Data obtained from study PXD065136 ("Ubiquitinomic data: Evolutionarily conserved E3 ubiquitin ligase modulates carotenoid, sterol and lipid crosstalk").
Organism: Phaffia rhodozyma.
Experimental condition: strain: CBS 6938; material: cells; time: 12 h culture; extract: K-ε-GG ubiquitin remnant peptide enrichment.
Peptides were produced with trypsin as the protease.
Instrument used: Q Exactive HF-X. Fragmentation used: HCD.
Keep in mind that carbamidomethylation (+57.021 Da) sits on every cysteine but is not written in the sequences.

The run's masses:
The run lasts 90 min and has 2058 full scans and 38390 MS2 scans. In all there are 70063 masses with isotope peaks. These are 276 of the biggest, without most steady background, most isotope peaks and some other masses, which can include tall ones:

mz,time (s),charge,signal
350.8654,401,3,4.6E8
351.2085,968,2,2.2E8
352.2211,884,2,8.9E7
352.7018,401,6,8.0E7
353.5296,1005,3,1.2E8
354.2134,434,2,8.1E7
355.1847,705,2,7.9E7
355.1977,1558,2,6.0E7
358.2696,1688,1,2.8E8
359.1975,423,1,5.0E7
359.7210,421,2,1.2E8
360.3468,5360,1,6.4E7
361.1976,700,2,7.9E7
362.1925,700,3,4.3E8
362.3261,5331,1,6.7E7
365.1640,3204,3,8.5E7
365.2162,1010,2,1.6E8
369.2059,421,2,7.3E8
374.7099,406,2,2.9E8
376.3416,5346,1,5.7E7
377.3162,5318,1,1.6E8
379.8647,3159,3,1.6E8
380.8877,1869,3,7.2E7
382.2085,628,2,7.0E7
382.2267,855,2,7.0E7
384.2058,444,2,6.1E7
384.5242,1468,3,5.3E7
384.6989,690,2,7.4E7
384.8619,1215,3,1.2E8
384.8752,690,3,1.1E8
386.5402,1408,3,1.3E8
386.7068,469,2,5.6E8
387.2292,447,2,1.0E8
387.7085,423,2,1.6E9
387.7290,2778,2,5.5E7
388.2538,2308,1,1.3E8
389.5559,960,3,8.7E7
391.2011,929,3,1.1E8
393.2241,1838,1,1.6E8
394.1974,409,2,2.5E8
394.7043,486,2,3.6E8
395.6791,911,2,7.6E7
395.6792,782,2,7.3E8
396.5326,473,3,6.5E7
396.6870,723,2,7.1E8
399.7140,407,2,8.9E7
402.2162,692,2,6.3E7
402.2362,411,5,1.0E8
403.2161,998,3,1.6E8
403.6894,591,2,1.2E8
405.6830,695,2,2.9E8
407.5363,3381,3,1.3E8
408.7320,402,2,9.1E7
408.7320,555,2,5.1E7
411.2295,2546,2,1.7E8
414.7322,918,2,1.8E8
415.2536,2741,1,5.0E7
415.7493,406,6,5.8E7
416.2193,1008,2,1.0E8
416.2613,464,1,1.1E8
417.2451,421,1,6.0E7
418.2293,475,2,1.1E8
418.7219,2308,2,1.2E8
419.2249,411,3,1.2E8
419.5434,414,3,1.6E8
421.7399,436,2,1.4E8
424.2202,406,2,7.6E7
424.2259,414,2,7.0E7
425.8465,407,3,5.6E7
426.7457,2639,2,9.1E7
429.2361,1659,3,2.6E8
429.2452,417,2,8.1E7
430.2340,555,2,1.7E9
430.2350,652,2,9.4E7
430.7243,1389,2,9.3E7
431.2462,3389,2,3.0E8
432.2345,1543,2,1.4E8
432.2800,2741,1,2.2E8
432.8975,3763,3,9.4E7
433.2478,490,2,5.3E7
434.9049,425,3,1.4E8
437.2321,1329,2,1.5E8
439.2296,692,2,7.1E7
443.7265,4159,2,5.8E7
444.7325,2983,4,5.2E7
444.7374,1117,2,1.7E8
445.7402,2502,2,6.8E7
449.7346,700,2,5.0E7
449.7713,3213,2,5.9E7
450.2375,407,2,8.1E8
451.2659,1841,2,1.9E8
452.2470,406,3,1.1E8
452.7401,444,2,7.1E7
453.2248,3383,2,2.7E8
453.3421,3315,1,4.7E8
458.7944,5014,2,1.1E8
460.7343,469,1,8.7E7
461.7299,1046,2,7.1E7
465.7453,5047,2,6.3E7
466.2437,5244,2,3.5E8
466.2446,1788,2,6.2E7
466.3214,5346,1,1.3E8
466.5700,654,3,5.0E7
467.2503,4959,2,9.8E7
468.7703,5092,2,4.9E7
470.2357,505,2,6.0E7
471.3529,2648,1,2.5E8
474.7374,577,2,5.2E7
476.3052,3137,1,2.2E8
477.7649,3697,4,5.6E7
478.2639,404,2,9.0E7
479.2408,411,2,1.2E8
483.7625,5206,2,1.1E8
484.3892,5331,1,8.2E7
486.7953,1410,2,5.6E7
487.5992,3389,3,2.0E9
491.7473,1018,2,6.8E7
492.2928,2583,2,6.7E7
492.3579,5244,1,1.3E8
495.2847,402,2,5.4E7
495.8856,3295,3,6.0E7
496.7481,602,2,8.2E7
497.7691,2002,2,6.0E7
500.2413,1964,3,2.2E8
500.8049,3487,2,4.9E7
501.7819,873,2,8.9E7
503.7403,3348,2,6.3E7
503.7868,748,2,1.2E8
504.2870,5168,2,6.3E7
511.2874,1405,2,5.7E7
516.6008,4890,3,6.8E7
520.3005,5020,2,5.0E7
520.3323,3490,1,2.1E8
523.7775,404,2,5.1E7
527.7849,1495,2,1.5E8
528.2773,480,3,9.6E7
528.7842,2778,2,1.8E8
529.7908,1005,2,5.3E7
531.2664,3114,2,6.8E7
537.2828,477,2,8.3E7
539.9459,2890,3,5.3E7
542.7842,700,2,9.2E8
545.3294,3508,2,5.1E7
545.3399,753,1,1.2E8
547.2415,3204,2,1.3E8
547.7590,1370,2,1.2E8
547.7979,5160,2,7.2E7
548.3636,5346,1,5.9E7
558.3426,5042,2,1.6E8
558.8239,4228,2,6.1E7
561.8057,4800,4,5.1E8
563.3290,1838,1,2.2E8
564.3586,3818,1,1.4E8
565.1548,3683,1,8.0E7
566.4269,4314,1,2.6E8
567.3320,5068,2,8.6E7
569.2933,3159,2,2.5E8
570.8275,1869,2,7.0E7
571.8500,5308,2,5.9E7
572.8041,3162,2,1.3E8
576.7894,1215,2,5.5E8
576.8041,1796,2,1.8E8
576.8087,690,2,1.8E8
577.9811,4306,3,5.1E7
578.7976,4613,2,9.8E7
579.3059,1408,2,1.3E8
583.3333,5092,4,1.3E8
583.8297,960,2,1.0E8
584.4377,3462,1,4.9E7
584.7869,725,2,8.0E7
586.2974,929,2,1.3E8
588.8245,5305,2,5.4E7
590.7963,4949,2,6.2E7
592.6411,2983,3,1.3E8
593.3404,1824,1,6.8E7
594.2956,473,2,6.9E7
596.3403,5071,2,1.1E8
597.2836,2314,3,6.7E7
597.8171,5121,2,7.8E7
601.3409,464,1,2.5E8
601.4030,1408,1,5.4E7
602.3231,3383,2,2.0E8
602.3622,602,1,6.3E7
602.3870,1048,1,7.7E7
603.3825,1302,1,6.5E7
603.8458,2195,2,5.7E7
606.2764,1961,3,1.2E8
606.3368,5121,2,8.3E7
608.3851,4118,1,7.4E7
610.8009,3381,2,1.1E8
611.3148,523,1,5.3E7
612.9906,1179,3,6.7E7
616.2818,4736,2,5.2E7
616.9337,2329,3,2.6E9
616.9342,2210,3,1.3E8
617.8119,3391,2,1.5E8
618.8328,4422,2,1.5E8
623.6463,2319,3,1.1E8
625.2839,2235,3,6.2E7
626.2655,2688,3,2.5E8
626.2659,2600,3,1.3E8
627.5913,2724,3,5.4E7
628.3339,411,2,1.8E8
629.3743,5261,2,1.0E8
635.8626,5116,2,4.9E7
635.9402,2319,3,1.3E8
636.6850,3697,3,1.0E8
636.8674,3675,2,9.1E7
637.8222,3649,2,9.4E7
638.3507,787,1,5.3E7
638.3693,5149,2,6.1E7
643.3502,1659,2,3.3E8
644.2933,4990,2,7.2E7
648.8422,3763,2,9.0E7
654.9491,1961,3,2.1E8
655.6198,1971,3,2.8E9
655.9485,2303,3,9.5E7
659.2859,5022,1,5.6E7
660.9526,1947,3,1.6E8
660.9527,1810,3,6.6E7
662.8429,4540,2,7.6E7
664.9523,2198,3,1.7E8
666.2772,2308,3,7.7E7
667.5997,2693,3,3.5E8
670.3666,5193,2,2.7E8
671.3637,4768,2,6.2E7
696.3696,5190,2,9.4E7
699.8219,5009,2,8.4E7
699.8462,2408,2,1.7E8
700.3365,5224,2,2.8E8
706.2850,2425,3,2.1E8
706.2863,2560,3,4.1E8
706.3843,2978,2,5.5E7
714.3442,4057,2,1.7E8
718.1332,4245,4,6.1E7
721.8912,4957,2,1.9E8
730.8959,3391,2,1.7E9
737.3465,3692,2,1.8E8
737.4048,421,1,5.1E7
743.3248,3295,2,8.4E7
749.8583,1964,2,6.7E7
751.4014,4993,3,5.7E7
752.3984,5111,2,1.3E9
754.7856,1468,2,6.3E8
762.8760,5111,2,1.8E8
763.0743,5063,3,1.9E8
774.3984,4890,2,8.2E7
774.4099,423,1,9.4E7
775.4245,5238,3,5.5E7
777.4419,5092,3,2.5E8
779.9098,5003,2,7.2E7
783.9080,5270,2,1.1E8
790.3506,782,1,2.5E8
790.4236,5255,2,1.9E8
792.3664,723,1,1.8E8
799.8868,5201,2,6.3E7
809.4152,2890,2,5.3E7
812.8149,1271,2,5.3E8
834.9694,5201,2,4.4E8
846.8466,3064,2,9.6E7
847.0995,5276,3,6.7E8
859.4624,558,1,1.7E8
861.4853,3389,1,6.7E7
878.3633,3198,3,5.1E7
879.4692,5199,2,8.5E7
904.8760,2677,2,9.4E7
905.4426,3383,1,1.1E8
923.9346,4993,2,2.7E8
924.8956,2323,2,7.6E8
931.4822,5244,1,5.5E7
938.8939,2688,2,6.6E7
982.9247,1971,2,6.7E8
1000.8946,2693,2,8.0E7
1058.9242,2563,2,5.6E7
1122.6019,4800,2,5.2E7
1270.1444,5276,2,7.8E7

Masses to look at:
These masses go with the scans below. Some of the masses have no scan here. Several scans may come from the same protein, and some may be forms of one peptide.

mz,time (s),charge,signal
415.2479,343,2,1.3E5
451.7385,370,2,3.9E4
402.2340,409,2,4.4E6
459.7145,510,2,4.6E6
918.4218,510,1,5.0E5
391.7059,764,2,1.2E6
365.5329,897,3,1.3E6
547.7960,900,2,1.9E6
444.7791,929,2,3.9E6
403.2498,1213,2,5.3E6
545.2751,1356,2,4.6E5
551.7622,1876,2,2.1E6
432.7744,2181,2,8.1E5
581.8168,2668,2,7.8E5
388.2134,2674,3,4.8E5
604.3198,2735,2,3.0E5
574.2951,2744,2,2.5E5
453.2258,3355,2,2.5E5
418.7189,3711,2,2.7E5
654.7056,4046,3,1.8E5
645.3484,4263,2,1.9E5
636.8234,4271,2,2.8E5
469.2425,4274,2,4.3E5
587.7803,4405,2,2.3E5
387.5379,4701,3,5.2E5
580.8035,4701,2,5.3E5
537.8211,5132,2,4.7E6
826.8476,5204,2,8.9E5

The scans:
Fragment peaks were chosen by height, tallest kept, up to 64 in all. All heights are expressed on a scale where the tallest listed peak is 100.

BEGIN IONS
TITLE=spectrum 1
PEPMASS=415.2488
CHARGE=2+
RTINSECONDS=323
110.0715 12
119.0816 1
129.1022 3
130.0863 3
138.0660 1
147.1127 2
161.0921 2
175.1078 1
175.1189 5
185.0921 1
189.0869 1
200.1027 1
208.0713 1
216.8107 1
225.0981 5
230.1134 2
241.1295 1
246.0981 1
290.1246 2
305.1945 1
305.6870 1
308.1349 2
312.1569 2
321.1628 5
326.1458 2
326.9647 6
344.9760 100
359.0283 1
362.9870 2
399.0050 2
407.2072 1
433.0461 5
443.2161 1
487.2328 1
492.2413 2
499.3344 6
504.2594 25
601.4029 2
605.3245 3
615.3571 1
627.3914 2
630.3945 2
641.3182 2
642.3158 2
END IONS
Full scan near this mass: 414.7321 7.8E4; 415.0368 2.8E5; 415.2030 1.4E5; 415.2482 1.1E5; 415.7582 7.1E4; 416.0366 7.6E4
Annotation: none made
Peptide matches: unidentified

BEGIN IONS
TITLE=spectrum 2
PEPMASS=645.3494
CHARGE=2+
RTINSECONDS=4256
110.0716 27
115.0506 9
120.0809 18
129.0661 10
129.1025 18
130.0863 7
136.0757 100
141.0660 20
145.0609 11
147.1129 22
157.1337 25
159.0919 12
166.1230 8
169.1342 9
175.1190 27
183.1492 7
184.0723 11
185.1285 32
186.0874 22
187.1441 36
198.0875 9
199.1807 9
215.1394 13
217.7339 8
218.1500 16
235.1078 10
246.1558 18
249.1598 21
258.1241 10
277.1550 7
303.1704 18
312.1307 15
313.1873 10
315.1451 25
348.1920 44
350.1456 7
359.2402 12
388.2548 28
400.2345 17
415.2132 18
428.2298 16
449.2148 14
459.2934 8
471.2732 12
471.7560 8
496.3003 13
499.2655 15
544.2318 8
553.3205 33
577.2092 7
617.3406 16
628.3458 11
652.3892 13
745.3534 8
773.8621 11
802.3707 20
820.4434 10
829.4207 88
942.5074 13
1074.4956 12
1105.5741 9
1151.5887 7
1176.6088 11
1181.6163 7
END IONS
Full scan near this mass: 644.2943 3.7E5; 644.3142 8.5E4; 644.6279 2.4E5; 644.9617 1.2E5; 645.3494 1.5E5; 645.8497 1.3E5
Annotation: y1 = 147.1129, y5 = 617.3406, y7 = 829.4207, y7++ = 415.2132, y8 = 942.5074, y8++ = 471.7560, y9 = 1105.5741, y10 = 1176.6088, b2 = 185.1285, b3 = 348.1920, y1-H2O = 129.1025, y1-NH3 = 130.0863, y2-NH3 = 277.1550, a2 = 157.1337, int(PDH) = 350.1456, int(PDHV) = 449.2148, immonium H = 110.0716, immonium F = 120.0809, immonium Y = 136.0757
Peptide matches:
#1 LAYLPDHVSFK - 0.99
Protein: Probable quinone oxidoreductase (A0A0F7SNX5, Phaffia rhodozyma)

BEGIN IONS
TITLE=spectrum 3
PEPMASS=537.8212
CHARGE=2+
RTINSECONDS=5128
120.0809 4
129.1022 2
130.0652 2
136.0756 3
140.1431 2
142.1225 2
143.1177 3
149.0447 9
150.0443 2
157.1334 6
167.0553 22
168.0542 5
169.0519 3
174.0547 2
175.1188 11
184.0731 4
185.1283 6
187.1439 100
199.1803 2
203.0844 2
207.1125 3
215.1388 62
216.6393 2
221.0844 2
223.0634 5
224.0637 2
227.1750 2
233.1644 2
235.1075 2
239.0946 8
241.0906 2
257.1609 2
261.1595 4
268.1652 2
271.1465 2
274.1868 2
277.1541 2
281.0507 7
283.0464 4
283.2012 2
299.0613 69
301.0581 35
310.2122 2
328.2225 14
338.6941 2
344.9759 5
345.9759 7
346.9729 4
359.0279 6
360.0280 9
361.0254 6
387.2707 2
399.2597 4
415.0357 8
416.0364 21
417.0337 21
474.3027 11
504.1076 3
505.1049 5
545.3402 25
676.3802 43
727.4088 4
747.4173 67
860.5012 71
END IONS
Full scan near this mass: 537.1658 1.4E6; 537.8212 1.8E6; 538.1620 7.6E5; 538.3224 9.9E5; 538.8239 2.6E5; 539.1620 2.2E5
Annotation: y1 = 175.1188, y2 = 274.1868, y3 = 387.2707, y4 = 474.3027, y5 = 545.3402, y6 = 676.3802, y6++ = 338.6941, y7 = 747.4173, y8 = 860.5012, b2 = 215.1388, b3 = 328.2225, b4 = 399.2597, y2-NH3 = 257.1609, b3-H2O = 310.2122, a2 = 187.1439, int(LA-CO) = 157.1334, int(LA) = 185.1283, int(LL-CO) = 199.1803, int(AM) = 203.0844, int(LL) = 227.1750
Peptide matches:
#1 TLLAMASLVR - 0.99
Protein: FOG: TPR repeat (A0A0F7STN6, Phaffia rhodozyma)

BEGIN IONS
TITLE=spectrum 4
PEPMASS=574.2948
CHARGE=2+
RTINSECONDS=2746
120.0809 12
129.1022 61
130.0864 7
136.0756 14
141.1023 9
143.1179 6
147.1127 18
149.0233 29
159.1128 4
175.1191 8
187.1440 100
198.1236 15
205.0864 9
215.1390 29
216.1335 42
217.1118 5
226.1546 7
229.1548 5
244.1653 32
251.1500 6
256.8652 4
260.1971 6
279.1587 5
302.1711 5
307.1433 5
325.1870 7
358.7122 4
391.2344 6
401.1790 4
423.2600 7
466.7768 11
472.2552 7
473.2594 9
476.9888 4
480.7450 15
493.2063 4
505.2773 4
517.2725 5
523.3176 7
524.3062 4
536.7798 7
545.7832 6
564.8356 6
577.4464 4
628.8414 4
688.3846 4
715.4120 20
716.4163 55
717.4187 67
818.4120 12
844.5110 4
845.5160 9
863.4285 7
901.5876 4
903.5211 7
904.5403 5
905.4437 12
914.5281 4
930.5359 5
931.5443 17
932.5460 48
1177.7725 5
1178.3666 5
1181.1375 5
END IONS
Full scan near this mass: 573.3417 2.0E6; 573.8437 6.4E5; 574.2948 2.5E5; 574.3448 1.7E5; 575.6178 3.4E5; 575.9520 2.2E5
Annotation: y1 = 147.1127, y2 = 260.1971, y3 = 423.2600, y4 = 524.3062, y6 = 818.4120, y7 = 905.4437, y1-H2O = 129.1022, y1-NH3 = 130.0864, immonium Y = 136.0756
Peptide matches:
#1 K[+114.0429]SYMTYLK - 0.90
Protein: Translationally-controlled tumor protein homolog (A0A0F7SIL0, Phaffia rhodozyma)

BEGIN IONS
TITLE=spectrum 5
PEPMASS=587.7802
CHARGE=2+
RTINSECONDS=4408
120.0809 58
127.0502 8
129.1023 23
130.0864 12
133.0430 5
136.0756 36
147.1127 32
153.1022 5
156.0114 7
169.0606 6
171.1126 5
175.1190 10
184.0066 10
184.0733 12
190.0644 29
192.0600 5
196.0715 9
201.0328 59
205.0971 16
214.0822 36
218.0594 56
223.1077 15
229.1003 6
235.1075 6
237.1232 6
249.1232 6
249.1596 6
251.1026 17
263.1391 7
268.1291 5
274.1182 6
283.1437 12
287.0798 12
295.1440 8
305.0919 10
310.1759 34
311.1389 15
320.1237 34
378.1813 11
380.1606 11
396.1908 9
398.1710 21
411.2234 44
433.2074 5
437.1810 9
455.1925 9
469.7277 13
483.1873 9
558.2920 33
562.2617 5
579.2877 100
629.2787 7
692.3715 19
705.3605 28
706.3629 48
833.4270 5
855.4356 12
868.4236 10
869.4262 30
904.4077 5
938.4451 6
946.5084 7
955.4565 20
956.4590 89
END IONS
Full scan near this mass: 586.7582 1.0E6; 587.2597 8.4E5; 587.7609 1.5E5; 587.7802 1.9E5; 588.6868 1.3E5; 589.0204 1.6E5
Annotation: y1 = 175.1190, y5 = 579.2877, y6 = 692.3715, y7 = 855.4356, b3 = 320.1237, b4 = 483.1873, y3-NH3 = 378.1813, y5-NH3 = 562.2617, a4 = 455.1925, immonium F = 120.0809, immonium Y = 136.0756
Peptide matches:
#1 GDFYIPSYGR - 0.90
Protein: C2H2-type domain-containing protein (G9JKH0, Phaffia rhodozyma)
Likely interfering peptide: GCSYFFTYK, 2+, precursor 586.76. Ions: y1 = 147.1127, b2 = 218.0594, b3 = 305.0919, y2 = 310.1759, y3 = 411.2234, y4 = 558.2920, y5 = 705.3605, y6 = 868.4236, y7 = 955.4565

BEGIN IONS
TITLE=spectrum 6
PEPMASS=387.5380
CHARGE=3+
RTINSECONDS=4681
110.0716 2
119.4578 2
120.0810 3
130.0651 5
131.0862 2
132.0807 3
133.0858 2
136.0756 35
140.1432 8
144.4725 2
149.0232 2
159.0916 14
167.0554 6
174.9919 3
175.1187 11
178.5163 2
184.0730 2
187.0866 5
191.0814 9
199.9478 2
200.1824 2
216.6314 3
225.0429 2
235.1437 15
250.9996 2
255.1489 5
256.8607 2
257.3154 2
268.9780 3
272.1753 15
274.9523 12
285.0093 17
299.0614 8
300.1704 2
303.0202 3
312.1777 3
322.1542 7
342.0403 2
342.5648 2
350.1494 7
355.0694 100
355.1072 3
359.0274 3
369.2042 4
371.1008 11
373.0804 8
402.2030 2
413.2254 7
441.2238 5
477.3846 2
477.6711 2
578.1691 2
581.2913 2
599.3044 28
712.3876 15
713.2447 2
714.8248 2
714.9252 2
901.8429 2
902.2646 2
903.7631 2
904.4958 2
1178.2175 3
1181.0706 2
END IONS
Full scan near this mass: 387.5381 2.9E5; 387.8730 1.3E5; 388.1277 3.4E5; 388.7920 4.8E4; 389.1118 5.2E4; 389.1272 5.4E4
Annotation: y1 = 175.1187, y2 = 312.1777, y3 = 413.2254, y4 = 599.3044, y5 = 712.3876, y4-H2O = 581.2913, y6-NH3++ = 441.2238, a2 = 235.1437, immonium H = 110.0716, immonium Y = 136.0756, immonium W = 159.0916
Peptide matches:
#1 VYWIWTHR - 0.99
Protein: Geranylgeranyl transferase type-2 subunit alpha (A0A0F7SRS4, Phaffia rhodozyma)

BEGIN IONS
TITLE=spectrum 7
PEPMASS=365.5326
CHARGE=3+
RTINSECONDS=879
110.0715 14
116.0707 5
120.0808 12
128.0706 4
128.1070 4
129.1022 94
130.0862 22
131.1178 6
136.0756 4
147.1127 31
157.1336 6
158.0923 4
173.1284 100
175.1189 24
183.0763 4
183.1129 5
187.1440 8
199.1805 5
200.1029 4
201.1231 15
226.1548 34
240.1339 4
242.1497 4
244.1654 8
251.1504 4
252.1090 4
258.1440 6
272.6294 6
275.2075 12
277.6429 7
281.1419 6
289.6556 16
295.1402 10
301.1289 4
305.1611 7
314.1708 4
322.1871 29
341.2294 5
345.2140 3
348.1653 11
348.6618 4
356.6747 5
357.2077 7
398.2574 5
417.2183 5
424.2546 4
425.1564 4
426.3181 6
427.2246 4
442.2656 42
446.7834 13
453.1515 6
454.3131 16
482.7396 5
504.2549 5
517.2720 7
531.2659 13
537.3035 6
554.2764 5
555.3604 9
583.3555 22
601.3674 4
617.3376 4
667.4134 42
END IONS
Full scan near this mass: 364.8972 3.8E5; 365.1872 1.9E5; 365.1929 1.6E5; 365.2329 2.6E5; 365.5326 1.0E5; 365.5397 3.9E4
Annotation: y1 = 147.1127, y2 = 275.2075, y4 = 537.3035, y7++ = 427.2246, b2 = 242.1497, y1-H2O = 129.1022, y1-NH3 = 130.0862, y8-NH3++ = 482.7396, immonium F = 120.0808
Peptide matches:
#1 LQSTQFDKK - 0.90
Protein: Translationally-controlled tumor protein homolog (A0A0F7SIL0, Phaffia rhodozyma)

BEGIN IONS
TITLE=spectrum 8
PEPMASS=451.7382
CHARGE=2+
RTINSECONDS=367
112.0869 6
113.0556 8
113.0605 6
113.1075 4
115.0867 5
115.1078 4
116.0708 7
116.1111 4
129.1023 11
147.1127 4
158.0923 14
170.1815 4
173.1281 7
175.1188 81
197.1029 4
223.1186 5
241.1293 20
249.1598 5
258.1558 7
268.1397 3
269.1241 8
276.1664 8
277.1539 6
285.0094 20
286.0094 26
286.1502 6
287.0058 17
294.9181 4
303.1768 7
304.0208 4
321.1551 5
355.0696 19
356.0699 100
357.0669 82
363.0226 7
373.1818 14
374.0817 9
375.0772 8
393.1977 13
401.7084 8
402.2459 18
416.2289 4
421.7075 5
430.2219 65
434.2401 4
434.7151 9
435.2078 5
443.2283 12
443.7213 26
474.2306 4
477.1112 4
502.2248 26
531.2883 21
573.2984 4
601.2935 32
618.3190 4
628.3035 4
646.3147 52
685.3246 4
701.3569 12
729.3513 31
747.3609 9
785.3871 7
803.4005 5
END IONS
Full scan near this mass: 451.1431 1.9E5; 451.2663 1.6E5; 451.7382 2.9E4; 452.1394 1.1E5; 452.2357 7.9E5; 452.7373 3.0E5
Annotation: none made
Peptide matches: none found

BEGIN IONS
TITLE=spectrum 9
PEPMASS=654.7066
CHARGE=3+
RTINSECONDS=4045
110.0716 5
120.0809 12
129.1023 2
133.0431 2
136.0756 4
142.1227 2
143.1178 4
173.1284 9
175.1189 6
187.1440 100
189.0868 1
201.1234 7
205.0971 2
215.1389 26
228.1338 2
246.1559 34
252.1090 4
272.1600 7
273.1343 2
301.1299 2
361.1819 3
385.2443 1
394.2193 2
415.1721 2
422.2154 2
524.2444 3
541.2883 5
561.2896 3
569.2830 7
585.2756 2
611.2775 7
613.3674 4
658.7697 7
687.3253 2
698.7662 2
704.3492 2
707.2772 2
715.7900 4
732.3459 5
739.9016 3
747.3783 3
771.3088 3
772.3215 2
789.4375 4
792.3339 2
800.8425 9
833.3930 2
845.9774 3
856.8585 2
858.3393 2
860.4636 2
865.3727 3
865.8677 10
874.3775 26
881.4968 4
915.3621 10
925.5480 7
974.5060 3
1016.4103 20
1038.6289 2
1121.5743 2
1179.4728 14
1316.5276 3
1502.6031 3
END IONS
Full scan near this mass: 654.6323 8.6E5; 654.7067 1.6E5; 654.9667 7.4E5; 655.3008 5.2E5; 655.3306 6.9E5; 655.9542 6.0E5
Annotation: y1 = 175.1189, y5 = 613.3674, y8 = 925.5480, y9 = 1038.6289, y13++ = 739.9016, y14++ = 789.4375, y15++ = 845.9774, y16++ = 881.4968, b2 = 201.1234, b3 = 272.1600, b4 = 385.2443, a2 = 173.1284, immonium H = 110.0716
Peptide matches:
#1 SLALVSSHEIPSKPELVR - 0.90
Protein: FOG: TPR repeat (A0A0F7STN6, Phaffia rhodozyma)
Likely interfering peptide: TLFGINHYTGSCSYDAR, 3+, precursor 654.63. Ions: b2 = 215.1389, y2 = 246.1559, y3 = 361.1819, y4 = 524.2444, y5 = 611.2775, y6 = 771.3088, y7 = 858.3393, y8 = 915.3621, y9 = 1016.4103, y10 = 1179.4728, y11 = 1316.5276

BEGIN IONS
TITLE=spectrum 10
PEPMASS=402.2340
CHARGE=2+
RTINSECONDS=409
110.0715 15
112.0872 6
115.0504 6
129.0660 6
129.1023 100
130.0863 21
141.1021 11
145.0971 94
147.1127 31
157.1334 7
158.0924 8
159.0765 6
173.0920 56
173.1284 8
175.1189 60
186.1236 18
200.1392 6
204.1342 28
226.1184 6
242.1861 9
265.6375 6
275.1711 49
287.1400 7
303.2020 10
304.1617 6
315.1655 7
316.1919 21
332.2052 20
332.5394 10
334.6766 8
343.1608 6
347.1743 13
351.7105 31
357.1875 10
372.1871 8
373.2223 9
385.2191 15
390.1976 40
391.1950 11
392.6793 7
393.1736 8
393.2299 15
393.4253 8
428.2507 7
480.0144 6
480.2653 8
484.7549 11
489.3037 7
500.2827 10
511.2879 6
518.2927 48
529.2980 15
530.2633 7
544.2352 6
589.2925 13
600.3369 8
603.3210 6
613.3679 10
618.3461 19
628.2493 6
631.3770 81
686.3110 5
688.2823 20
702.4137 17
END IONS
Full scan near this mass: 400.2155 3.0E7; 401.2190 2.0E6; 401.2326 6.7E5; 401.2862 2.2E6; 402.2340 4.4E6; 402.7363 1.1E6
Annotation: y1 = 147.1127, y2 = 204.1342, y3 = 275.1711, y4 = 390.1976, y5 = 518.2927, y6 = 631.3770, y6++ = 316.1919, y7 = 702.4137, y7++ = 351.7105, b2 = 173.0920, b5 = 529.2980, b6 = 600.3369, y1-H2O = 129.1023, y1-NH3 = 130.0863, y2-H2O = 186.1236, y4-H2O = 372.1871, y5-H2O = 500.2827, y6-H2O = 613.3679, b5-H2O = 511.2879, a2 = 145.0971, precursor-H2O++ = 393.2299, int(AG) = 129.0660, int(LK) = 242.1861, int(KDA) = 315.1655, int(ALKD) = 428.2507
Peptide matches:
#1 TALKDAGK - 0.99
Protein: Translationally-controlled tumor protein homolog (A0A0F7SIL0, Phaffia rhodozyma)

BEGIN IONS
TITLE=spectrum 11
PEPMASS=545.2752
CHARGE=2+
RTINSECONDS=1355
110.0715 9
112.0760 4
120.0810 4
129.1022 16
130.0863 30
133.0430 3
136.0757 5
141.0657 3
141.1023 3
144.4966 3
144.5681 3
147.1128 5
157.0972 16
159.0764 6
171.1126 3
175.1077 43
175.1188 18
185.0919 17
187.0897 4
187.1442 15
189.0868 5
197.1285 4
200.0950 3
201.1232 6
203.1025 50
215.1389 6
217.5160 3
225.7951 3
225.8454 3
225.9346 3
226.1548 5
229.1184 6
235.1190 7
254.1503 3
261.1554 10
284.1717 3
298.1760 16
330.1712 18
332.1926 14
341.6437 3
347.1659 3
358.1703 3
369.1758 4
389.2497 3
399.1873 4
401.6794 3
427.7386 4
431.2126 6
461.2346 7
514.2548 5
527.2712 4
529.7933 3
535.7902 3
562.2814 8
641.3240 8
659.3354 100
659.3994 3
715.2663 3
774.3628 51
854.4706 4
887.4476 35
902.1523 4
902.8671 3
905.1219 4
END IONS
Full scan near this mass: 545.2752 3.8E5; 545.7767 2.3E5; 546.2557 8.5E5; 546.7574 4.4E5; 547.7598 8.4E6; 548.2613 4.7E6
Annotation: y1 = 147.1128, y3 = 261.1554, y4 = 332.1926, y5 = 461.2346, y6 = 562.2814, y7 = 659.3354, y7++ = 330.1712, y8 = 774.3628, y9 = 887.4476, b2 = 203.1025, b4 = 431.2126, y1-H2O = 129.1022, y1-NH3 = 130.0863, y7-H2O = 641.3240, b2-H2O = 185.0919, b3-H2O = 298.1760, a2 = 175.1077, int(TI-CO) = 187.1442, int(TI-H2O) = 197.1285, int(ID-CO) = 201.1232, int(TI) = 215.1389, int(ID) = 229.1184, int(PTEA) = 399.1873
Peptide matches:
#1 TTIDPTEAGGK - 0.99
Protein: C2H2-type domain-containing protein (G9JKH0, Phaffia rhodozyma)

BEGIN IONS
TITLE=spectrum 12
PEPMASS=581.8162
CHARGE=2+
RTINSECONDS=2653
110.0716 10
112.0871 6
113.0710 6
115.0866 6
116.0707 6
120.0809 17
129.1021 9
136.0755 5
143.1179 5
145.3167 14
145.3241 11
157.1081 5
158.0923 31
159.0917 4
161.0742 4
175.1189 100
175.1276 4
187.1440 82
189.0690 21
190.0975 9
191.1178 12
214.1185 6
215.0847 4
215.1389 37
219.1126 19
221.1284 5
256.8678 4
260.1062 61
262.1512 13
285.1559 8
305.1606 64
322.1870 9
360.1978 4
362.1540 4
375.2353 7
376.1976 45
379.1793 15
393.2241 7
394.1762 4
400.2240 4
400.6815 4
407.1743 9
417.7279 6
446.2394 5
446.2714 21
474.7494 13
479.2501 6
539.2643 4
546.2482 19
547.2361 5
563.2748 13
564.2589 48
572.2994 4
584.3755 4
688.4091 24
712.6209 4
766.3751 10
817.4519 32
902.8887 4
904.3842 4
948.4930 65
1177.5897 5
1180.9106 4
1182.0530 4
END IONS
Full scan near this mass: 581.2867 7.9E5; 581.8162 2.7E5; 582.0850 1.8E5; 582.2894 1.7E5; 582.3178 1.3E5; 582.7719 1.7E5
Annotation: y1 = 175.1189, y2 = 262.1512, y3 = 375.2353, y4 = 446.2714, y5 = 688.4091, y6 = 817.4519, y7 = 948.4930, y7++ = 474.7494, b2 = 215.1389, y1-H2O = 157.1081, y1-NH3 = 158.0923, y6-H2O++ = 400.2240, a2 = 187.1440, immonium R-NH3 = 112.0871
Peptide matches:
#1 TLMEK[+114.0429]ALSR - 0.99
Protein: FOG: TPR repeat (A0A0F7STN6, Phaffia rhodozyma)

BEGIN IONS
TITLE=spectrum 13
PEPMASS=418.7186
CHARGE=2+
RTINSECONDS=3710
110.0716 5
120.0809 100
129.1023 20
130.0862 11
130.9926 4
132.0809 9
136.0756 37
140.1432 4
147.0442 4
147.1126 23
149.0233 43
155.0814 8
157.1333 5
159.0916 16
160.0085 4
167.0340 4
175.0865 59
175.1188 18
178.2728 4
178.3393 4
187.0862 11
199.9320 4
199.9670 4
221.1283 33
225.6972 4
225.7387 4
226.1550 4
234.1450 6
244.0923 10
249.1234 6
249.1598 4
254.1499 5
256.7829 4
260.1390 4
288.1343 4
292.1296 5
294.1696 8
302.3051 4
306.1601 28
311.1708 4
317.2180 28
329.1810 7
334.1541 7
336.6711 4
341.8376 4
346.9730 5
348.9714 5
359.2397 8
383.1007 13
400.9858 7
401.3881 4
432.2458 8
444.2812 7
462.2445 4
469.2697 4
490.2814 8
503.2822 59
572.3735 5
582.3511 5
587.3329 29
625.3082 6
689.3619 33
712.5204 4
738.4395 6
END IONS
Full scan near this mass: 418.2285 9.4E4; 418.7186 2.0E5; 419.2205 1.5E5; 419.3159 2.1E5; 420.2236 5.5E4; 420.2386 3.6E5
Annotation: y1 = 147.1126, y3 = 317.2180, y4 = 432.2458, y5 = 503.2822, y6 = 689.3619, b2 = 334.1541, y1-H2O = 129.1023, y1-NH3 = 130.0862, y6-NH3++ = 336.6711, a2 = 306.1601, int(ADG) = 244.0923, immonium F = 120.0809, immonium W = 159.0916
Peptide matches:
#1 FWADGLK - 0.98
Protein: Translationally-controlled tumor protein homolog (A0A0F7SIL0, Phaffia rhodozyma)

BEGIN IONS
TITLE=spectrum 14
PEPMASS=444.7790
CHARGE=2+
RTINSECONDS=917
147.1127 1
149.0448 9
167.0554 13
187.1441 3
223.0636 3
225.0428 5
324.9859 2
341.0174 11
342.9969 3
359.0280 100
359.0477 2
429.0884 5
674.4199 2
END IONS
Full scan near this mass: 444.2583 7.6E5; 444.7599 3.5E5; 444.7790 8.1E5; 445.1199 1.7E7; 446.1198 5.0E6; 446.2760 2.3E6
Annotation: y1 = 147.1127, y5 = 674.4199, a2 = 187.1441
Peptide matches:
#1 TLK[+114.0429]TALK - 0.80
#2 TLKTALK[+114.0429] - 0.10
Positional isomers that this scan does not fully resolve.
Protein: Translationally-controlled tumor protein homolog (A0A0F7SIL0, Phaffia rhodozyma)

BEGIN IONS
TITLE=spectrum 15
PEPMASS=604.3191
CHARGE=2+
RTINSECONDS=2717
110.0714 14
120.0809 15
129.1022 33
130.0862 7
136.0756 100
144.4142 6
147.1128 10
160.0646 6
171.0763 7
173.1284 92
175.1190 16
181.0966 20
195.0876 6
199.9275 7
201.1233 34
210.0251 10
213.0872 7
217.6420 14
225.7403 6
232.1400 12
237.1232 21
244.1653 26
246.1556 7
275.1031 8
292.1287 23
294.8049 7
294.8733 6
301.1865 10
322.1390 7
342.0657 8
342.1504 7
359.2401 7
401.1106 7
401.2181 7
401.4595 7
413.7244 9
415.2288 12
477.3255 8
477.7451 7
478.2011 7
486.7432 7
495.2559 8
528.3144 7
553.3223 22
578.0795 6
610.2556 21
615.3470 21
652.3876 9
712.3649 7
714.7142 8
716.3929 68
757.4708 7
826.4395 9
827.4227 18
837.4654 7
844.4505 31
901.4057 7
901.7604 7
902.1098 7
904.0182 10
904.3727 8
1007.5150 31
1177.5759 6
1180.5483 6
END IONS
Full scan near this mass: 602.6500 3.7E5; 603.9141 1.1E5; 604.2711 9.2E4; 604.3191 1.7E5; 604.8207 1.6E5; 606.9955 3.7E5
Annotation: y1 = 147.1128, y2 = 244.1653, y3 = 301.1865, y4 = 415.2288, y5 = 528.3144, y6 = 615.3470, y7 = 716.3929, y8 = 844.4505, y9 = 1007.5150, b2 = 201.1233, y1-H2O = 129.1022, y1-NH3 = 130.0862, y8-H2O = 826.4395, y8-NH3 = 827.4227, y8-H2O++ = 413.7244, y9-H2O++ = 495.2559, a2 = 173.1284, int(YQ) = 292.1287, immonium Y = 136.0756
Peptide matches:
#1 SLYQTSLNGPK - 0.99
Protein: FOG: TPR repeat (A0A0F7STN6, Phaffia rhodozyma)

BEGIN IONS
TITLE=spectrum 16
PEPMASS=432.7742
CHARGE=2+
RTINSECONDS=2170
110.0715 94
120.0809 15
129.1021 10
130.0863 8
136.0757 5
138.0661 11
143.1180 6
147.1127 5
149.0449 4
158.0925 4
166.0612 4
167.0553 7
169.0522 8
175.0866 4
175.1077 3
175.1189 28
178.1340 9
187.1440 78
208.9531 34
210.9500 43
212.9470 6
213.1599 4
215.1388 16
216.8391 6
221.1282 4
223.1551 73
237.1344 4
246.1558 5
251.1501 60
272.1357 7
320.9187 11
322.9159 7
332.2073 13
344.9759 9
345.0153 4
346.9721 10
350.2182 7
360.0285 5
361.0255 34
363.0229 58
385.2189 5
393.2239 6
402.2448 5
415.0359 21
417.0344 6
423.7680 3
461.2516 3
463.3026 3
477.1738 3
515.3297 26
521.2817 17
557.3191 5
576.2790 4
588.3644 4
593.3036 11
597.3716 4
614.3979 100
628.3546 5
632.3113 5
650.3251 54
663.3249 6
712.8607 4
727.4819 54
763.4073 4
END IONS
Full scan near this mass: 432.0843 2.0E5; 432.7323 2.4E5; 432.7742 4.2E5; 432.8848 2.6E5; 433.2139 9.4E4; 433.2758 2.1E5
Annotation: y1 = 175.1189, y3 = 402.2448, y4 = 515.3297, y5 = 614.3979, y6 = 727.4819, b2 = 251.1501, b3 = 350.2182, b4 = 463.3026, y1-NH3 = 158.0925, y2-NH3 = 272.1357, y3-NH3 = 385.2189, y5-NH3 = 597.3716, b3-H2O = 332.2073, a2 = 223.1551, precursor-H2O++ = 423.7680, int(LV) = 213.1599, immonium H = 110.0715
Peptide matches:
#1 HLVLLNR - 0.99
Protein: FOG: TPR repeat (A0A0F7STN6, Phaffia rhodozyma)

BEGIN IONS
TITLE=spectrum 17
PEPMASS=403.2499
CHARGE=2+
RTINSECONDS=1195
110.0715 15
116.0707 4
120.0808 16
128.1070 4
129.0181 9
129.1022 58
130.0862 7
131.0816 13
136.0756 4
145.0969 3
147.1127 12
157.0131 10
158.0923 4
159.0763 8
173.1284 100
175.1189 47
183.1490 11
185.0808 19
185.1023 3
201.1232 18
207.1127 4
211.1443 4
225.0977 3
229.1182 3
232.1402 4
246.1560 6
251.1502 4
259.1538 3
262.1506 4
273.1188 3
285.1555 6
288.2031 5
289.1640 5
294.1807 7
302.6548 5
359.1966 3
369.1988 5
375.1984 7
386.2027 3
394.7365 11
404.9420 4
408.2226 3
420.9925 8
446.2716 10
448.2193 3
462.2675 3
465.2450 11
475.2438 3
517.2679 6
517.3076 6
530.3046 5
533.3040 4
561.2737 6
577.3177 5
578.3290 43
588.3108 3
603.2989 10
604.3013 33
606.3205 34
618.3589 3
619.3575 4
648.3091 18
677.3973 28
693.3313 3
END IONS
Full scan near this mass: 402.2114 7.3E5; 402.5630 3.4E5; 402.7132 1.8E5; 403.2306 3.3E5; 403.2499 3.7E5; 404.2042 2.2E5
Annotation: y1 = 147.1127, y2 = 294.1807, y3 = 408.2226, y4 = 465.2450, y5 = 578.3290, y6 = 677.3973, y1-H2O = 129.1022, y1-NH3 = 130.0862, y4-NH3 = 448.2193, b2-NH3 = 211.1443, precursor-NH3++ = 394.7365, int(LGN) = 285.1555, immonium F = 120.0808
Peptide matches:
#1 KVLGNFK - 0.99
Protein: Translationally-controlled tumor protein homolog (A0A0F7SIL0, Phaffia rhodozyma)

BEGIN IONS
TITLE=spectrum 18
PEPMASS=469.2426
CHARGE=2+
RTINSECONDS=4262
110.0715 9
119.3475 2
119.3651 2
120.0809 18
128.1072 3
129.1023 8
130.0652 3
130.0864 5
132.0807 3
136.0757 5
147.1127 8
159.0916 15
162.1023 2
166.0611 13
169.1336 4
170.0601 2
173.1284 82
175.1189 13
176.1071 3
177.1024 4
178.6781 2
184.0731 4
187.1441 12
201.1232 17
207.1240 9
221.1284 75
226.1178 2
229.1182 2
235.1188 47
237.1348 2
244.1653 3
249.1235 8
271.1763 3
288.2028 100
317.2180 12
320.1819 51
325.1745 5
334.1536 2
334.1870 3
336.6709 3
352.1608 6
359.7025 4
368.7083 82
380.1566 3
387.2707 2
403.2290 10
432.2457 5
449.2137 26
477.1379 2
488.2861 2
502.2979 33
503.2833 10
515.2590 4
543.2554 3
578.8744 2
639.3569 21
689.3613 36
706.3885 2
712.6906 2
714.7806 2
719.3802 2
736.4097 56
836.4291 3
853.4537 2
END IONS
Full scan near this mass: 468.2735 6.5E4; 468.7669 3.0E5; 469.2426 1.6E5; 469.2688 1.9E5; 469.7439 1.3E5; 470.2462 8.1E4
Relative to scan 13, the neutral mass is about 101.05 Da heavier. The peaks in common include that scan's y1, y3, y4, y5 and y6.
Annotation: y1 = 147.1127, y3 = 317.2180, y4 = 432.2457, y5 = 503.2833, y6 = 689.3613, y7 = 836.4291, b2 = 249.1235, y1-H2O = 129.1023, y1-NH3 = 130.0864, y6-NH3++ = 336.6709, a2 = 221.1284, immonium F = 120.0809, immonium W = 159.0916
Peptide matches:
#1 TFWADGLK - 0.95
Protein: Translationally-controlled tumor protein homolog (A0A0F7SIL0, Phaffia rhodozyma)

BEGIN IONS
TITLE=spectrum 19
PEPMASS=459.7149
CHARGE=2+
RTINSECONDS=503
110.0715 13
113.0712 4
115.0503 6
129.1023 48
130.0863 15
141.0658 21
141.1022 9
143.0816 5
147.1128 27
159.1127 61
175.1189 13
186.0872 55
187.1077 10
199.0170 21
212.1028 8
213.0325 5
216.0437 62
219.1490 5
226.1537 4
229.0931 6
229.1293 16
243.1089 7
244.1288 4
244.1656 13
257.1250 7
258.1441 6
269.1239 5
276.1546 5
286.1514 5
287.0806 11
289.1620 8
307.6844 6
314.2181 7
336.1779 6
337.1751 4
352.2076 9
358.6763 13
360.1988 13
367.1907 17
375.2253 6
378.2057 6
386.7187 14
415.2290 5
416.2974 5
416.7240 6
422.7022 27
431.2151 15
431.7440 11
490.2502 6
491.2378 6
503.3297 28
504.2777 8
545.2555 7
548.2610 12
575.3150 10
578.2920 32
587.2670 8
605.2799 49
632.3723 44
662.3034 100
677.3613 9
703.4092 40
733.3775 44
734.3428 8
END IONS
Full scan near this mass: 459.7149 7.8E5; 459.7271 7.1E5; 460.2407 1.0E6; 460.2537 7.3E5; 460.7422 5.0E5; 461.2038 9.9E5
Annotation: y1 = 175.1189, y3 = 289.1620, y4 = 360.1988, y5 = 491.2378, y6 = 548.2610, y7 = 605.2799, y8 = 662.3034, b2 = 115.0503, b3 = 186.0872, b4 = 257.1250, a4 = 229.1293, int(AGGG) = 243.1089
Peptide matches:
#1 GGAAGGGMAGGR - 0.99
Protein: C2H2-type domain-containing protein (G9JKH0, Phaffia rhodozyma)

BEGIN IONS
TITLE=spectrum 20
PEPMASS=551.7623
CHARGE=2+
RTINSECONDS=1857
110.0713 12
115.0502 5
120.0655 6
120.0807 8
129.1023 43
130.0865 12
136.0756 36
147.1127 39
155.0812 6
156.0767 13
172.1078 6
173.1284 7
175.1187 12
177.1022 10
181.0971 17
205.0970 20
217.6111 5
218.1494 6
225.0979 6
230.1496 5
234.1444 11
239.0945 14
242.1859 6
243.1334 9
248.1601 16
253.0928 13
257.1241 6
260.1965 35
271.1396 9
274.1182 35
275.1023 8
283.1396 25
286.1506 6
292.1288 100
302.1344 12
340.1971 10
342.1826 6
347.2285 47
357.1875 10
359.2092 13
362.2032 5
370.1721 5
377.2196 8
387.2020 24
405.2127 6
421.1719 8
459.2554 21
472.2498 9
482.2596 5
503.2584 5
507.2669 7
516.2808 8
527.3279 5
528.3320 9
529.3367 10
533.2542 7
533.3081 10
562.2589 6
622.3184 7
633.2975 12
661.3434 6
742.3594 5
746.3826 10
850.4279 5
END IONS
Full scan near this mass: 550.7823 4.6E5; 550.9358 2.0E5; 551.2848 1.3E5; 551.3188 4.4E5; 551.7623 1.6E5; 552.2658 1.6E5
Annotation: none made
Peptide matches: not identified

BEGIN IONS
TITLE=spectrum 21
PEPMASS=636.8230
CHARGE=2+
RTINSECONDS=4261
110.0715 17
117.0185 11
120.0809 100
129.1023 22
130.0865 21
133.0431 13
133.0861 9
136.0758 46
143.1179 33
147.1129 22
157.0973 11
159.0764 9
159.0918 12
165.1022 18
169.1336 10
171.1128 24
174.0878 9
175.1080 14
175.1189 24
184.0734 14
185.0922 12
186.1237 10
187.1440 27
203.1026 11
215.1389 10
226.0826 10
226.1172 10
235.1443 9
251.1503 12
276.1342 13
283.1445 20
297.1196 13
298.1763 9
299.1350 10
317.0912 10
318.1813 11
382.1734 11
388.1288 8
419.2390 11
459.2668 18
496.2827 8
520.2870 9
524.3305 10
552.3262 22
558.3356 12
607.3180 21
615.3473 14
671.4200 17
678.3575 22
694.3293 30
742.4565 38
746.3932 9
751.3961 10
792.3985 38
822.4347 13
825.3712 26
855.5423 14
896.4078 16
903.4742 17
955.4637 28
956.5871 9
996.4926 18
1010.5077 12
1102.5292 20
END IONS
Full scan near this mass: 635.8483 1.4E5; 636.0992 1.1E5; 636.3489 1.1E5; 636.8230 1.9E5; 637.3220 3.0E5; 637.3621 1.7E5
Annotation: y1 = 175.1189, y3 = 419.2390, y4 = 520.2870, y5 = 607.3180, y6 = 678.3575, y7 = 792.3985, y8 = 955.4637, y9 = 1102.5292, b2 = 171.1128, b3 = 318.1813, a2 = 143.1179, immonium F = 120.0809, immonium Y = 136.0758
Peptide matches:
#1 AVFYNASTPFR - 0.99
Protein: FOG: TPR repeat (A0A0F7STN6, Phaffia rhodozyma)
Likely interfering peptide: TGGTTIALVGQVR, 2+, precursor 636.87. Ions: b2 = 159.0764, y4 = 459.2668, y5 = 558.3356, y6 = 671.4200, y7 = 742.4565, y8 = 855.5423, y9 = 956.5871

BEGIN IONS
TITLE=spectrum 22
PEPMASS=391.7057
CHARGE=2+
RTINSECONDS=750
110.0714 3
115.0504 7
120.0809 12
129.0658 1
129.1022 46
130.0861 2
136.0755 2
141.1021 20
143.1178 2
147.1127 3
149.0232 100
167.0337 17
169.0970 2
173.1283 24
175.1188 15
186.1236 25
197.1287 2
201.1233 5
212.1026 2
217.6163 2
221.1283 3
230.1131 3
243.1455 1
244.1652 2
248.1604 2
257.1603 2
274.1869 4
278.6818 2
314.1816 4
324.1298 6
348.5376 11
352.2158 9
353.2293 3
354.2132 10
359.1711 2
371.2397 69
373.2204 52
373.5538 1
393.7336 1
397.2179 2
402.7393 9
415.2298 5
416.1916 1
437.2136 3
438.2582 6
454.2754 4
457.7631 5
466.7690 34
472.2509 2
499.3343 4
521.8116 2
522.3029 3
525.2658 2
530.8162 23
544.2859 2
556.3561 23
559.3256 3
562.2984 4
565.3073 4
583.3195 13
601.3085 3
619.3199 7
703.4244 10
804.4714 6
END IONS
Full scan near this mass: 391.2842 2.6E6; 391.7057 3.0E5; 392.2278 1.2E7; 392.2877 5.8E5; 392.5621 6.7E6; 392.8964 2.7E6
Annotation: none made
Peptide matches: unknown

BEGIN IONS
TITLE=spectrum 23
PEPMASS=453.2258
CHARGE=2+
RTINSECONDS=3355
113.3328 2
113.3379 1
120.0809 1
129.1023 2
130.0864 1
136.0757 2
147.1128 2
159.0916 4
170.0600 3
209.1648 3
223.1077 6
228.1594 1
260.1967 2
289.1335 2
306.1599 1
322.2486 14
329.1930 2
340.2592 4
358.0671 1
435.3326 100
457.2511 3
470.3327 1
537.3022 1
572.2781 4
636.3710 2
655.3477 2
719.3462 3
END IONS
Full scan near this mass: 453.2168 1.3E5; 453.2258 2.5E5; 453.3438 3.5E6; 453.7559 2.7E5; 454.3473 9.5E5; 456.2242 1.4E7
Annotation: y1 = 147.1128, y2 = 260.1967, y5 = 655.3477, y1-H2O = 129.1023, y1-NH3 = 130.0864, a2 = 223.1077, immonium Y = 136.0757
Peptide matches:
#1 SYMTYLK - 0.90
Protein: Translationally-controlled tumor protein homolog (A0A0F7SIL0, Phaffia rhodozyma)

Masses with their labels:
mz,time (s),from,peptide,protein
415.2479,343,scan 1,not assigned,-
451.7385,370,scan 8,not assigned,-
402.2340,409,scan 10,TALKDAGK,Translationally-controlled tumor protein homolog (A0A0F7SIL0)
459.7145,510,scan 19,GGAAGGGMAGGR,C2H2-type domain-containing protein (G9JKH0)
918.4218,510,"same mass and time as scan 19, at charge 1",GGAAGGGMAGGR,C2H2-type domain-containing protein (G9JKH0)
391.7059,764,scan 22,not assigned,-
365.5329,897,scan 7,LQSTQFDKK,Translationally-controlled tumor protein homolog (A0A0F7SIL0)
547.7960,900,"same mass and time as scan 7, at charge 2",LQSTQFDKK,Translationally-controlled tumor protein homolog (A0A0F7SIL0)
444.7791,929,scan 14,TLK[+114.0429]TALK (site uncertain),Translationally-controlled tumor protein homolog (A0A0F7SIL0)
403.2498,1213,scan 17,KVLGNFK,Translationally-controlled tumor protein homolog (A0A0F7SIL0)
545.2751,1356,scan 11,TTIDPTEAGGK,C2H2-type domain-containing protein (G9JKH0)
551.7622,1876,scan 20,not assigned,-
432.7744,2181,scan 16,HLVLLNR,FOG: TPR repeat (A0A0F7STN6)
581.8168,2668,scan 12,TLMEK[+114.0429]ALSR,FOG: TPR repeat (A0A0F7STN6)
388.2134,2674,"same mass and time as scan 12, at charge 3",TLMEK[+114.0429]ALSR,FOG: TPR repeat (A0A0F7STN6)
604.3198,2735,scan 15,SLYQTSLNGPK,FOG: TPR repeat (A0A0F7STN6)
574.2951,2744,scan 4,K[+114.0429]SYMTYLK,Translationally-controlled tumor protein homolog (A0A0F7SIL0)
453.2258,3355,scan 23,SYMTYLK,Translationally-controlled tumor protein homolog (A0A0F7SIL0)
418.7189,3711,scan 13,FWADGLK,Translationally-controlled tumor protein homolog (A0A0F7SIL0)
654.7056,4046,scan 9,SLALVSSHEIPSKPELVR,FOG: TPR repeat (A0A0F7STN6)
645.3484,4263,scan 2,LAYLPDHVSFK,Probable quinone oxidoreductase (A0A0F7SNX5)
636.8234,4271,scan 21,AVFYNASTPFR,FOG: TPR repeat (A0A0F7STN6)
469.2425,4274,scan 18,TFWADGLK,Translationally-controlled tumor protein homolog (A0A0F7SIL0)
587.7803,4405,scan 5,GDFYIPSYGR,C2H2-type domain-containing protein (G9JKH0)
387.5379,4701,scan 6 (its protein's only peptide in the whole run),VYWIWTHR,Geranylgeranyl transferase type-2 subunit alpha (A0A0F7SRS4) (rests on one peptide)
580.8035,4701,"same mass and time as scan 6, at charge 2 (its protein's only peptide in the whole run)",VYWIWTHR,Geranylgeranyl transferase type-2 subunit alpha (A0A0F7SRS4) (rests on one peptide)
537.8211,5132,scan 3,TLLAMASLVR,FOG: TPR repeat (A0A0F7STN6)
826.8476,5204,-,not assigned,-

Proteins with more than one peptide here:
- Scans 3, 9, 12, 15, 16 and 21: 6 peptides of FOG: TPR repeat (A0A0F7STN6, Phaffia rhodozyma). These scans cover residues 253-259, 296-304, 358-368, 414-431, 533-543 and 824-833 of its 892 residues.
- Scans 4, 7, 10, 13, 14, 17, 18 and 23: 8 peptides of Translationally-controlled tumor protein homolog (A0A0F7SIL0, Phaffia rhodozyma). These scans cover residues 73-88, 93-103, 121-127 and 158-165 of its 169 residues.
- Scans 5, 11 and 19: 3 peptides of C2H2-type domain-containing protein (G9JKH0, Phaffia rhodozyma). These scans cover residues 42-51, 578-588 and 747-758 of its 809 residues.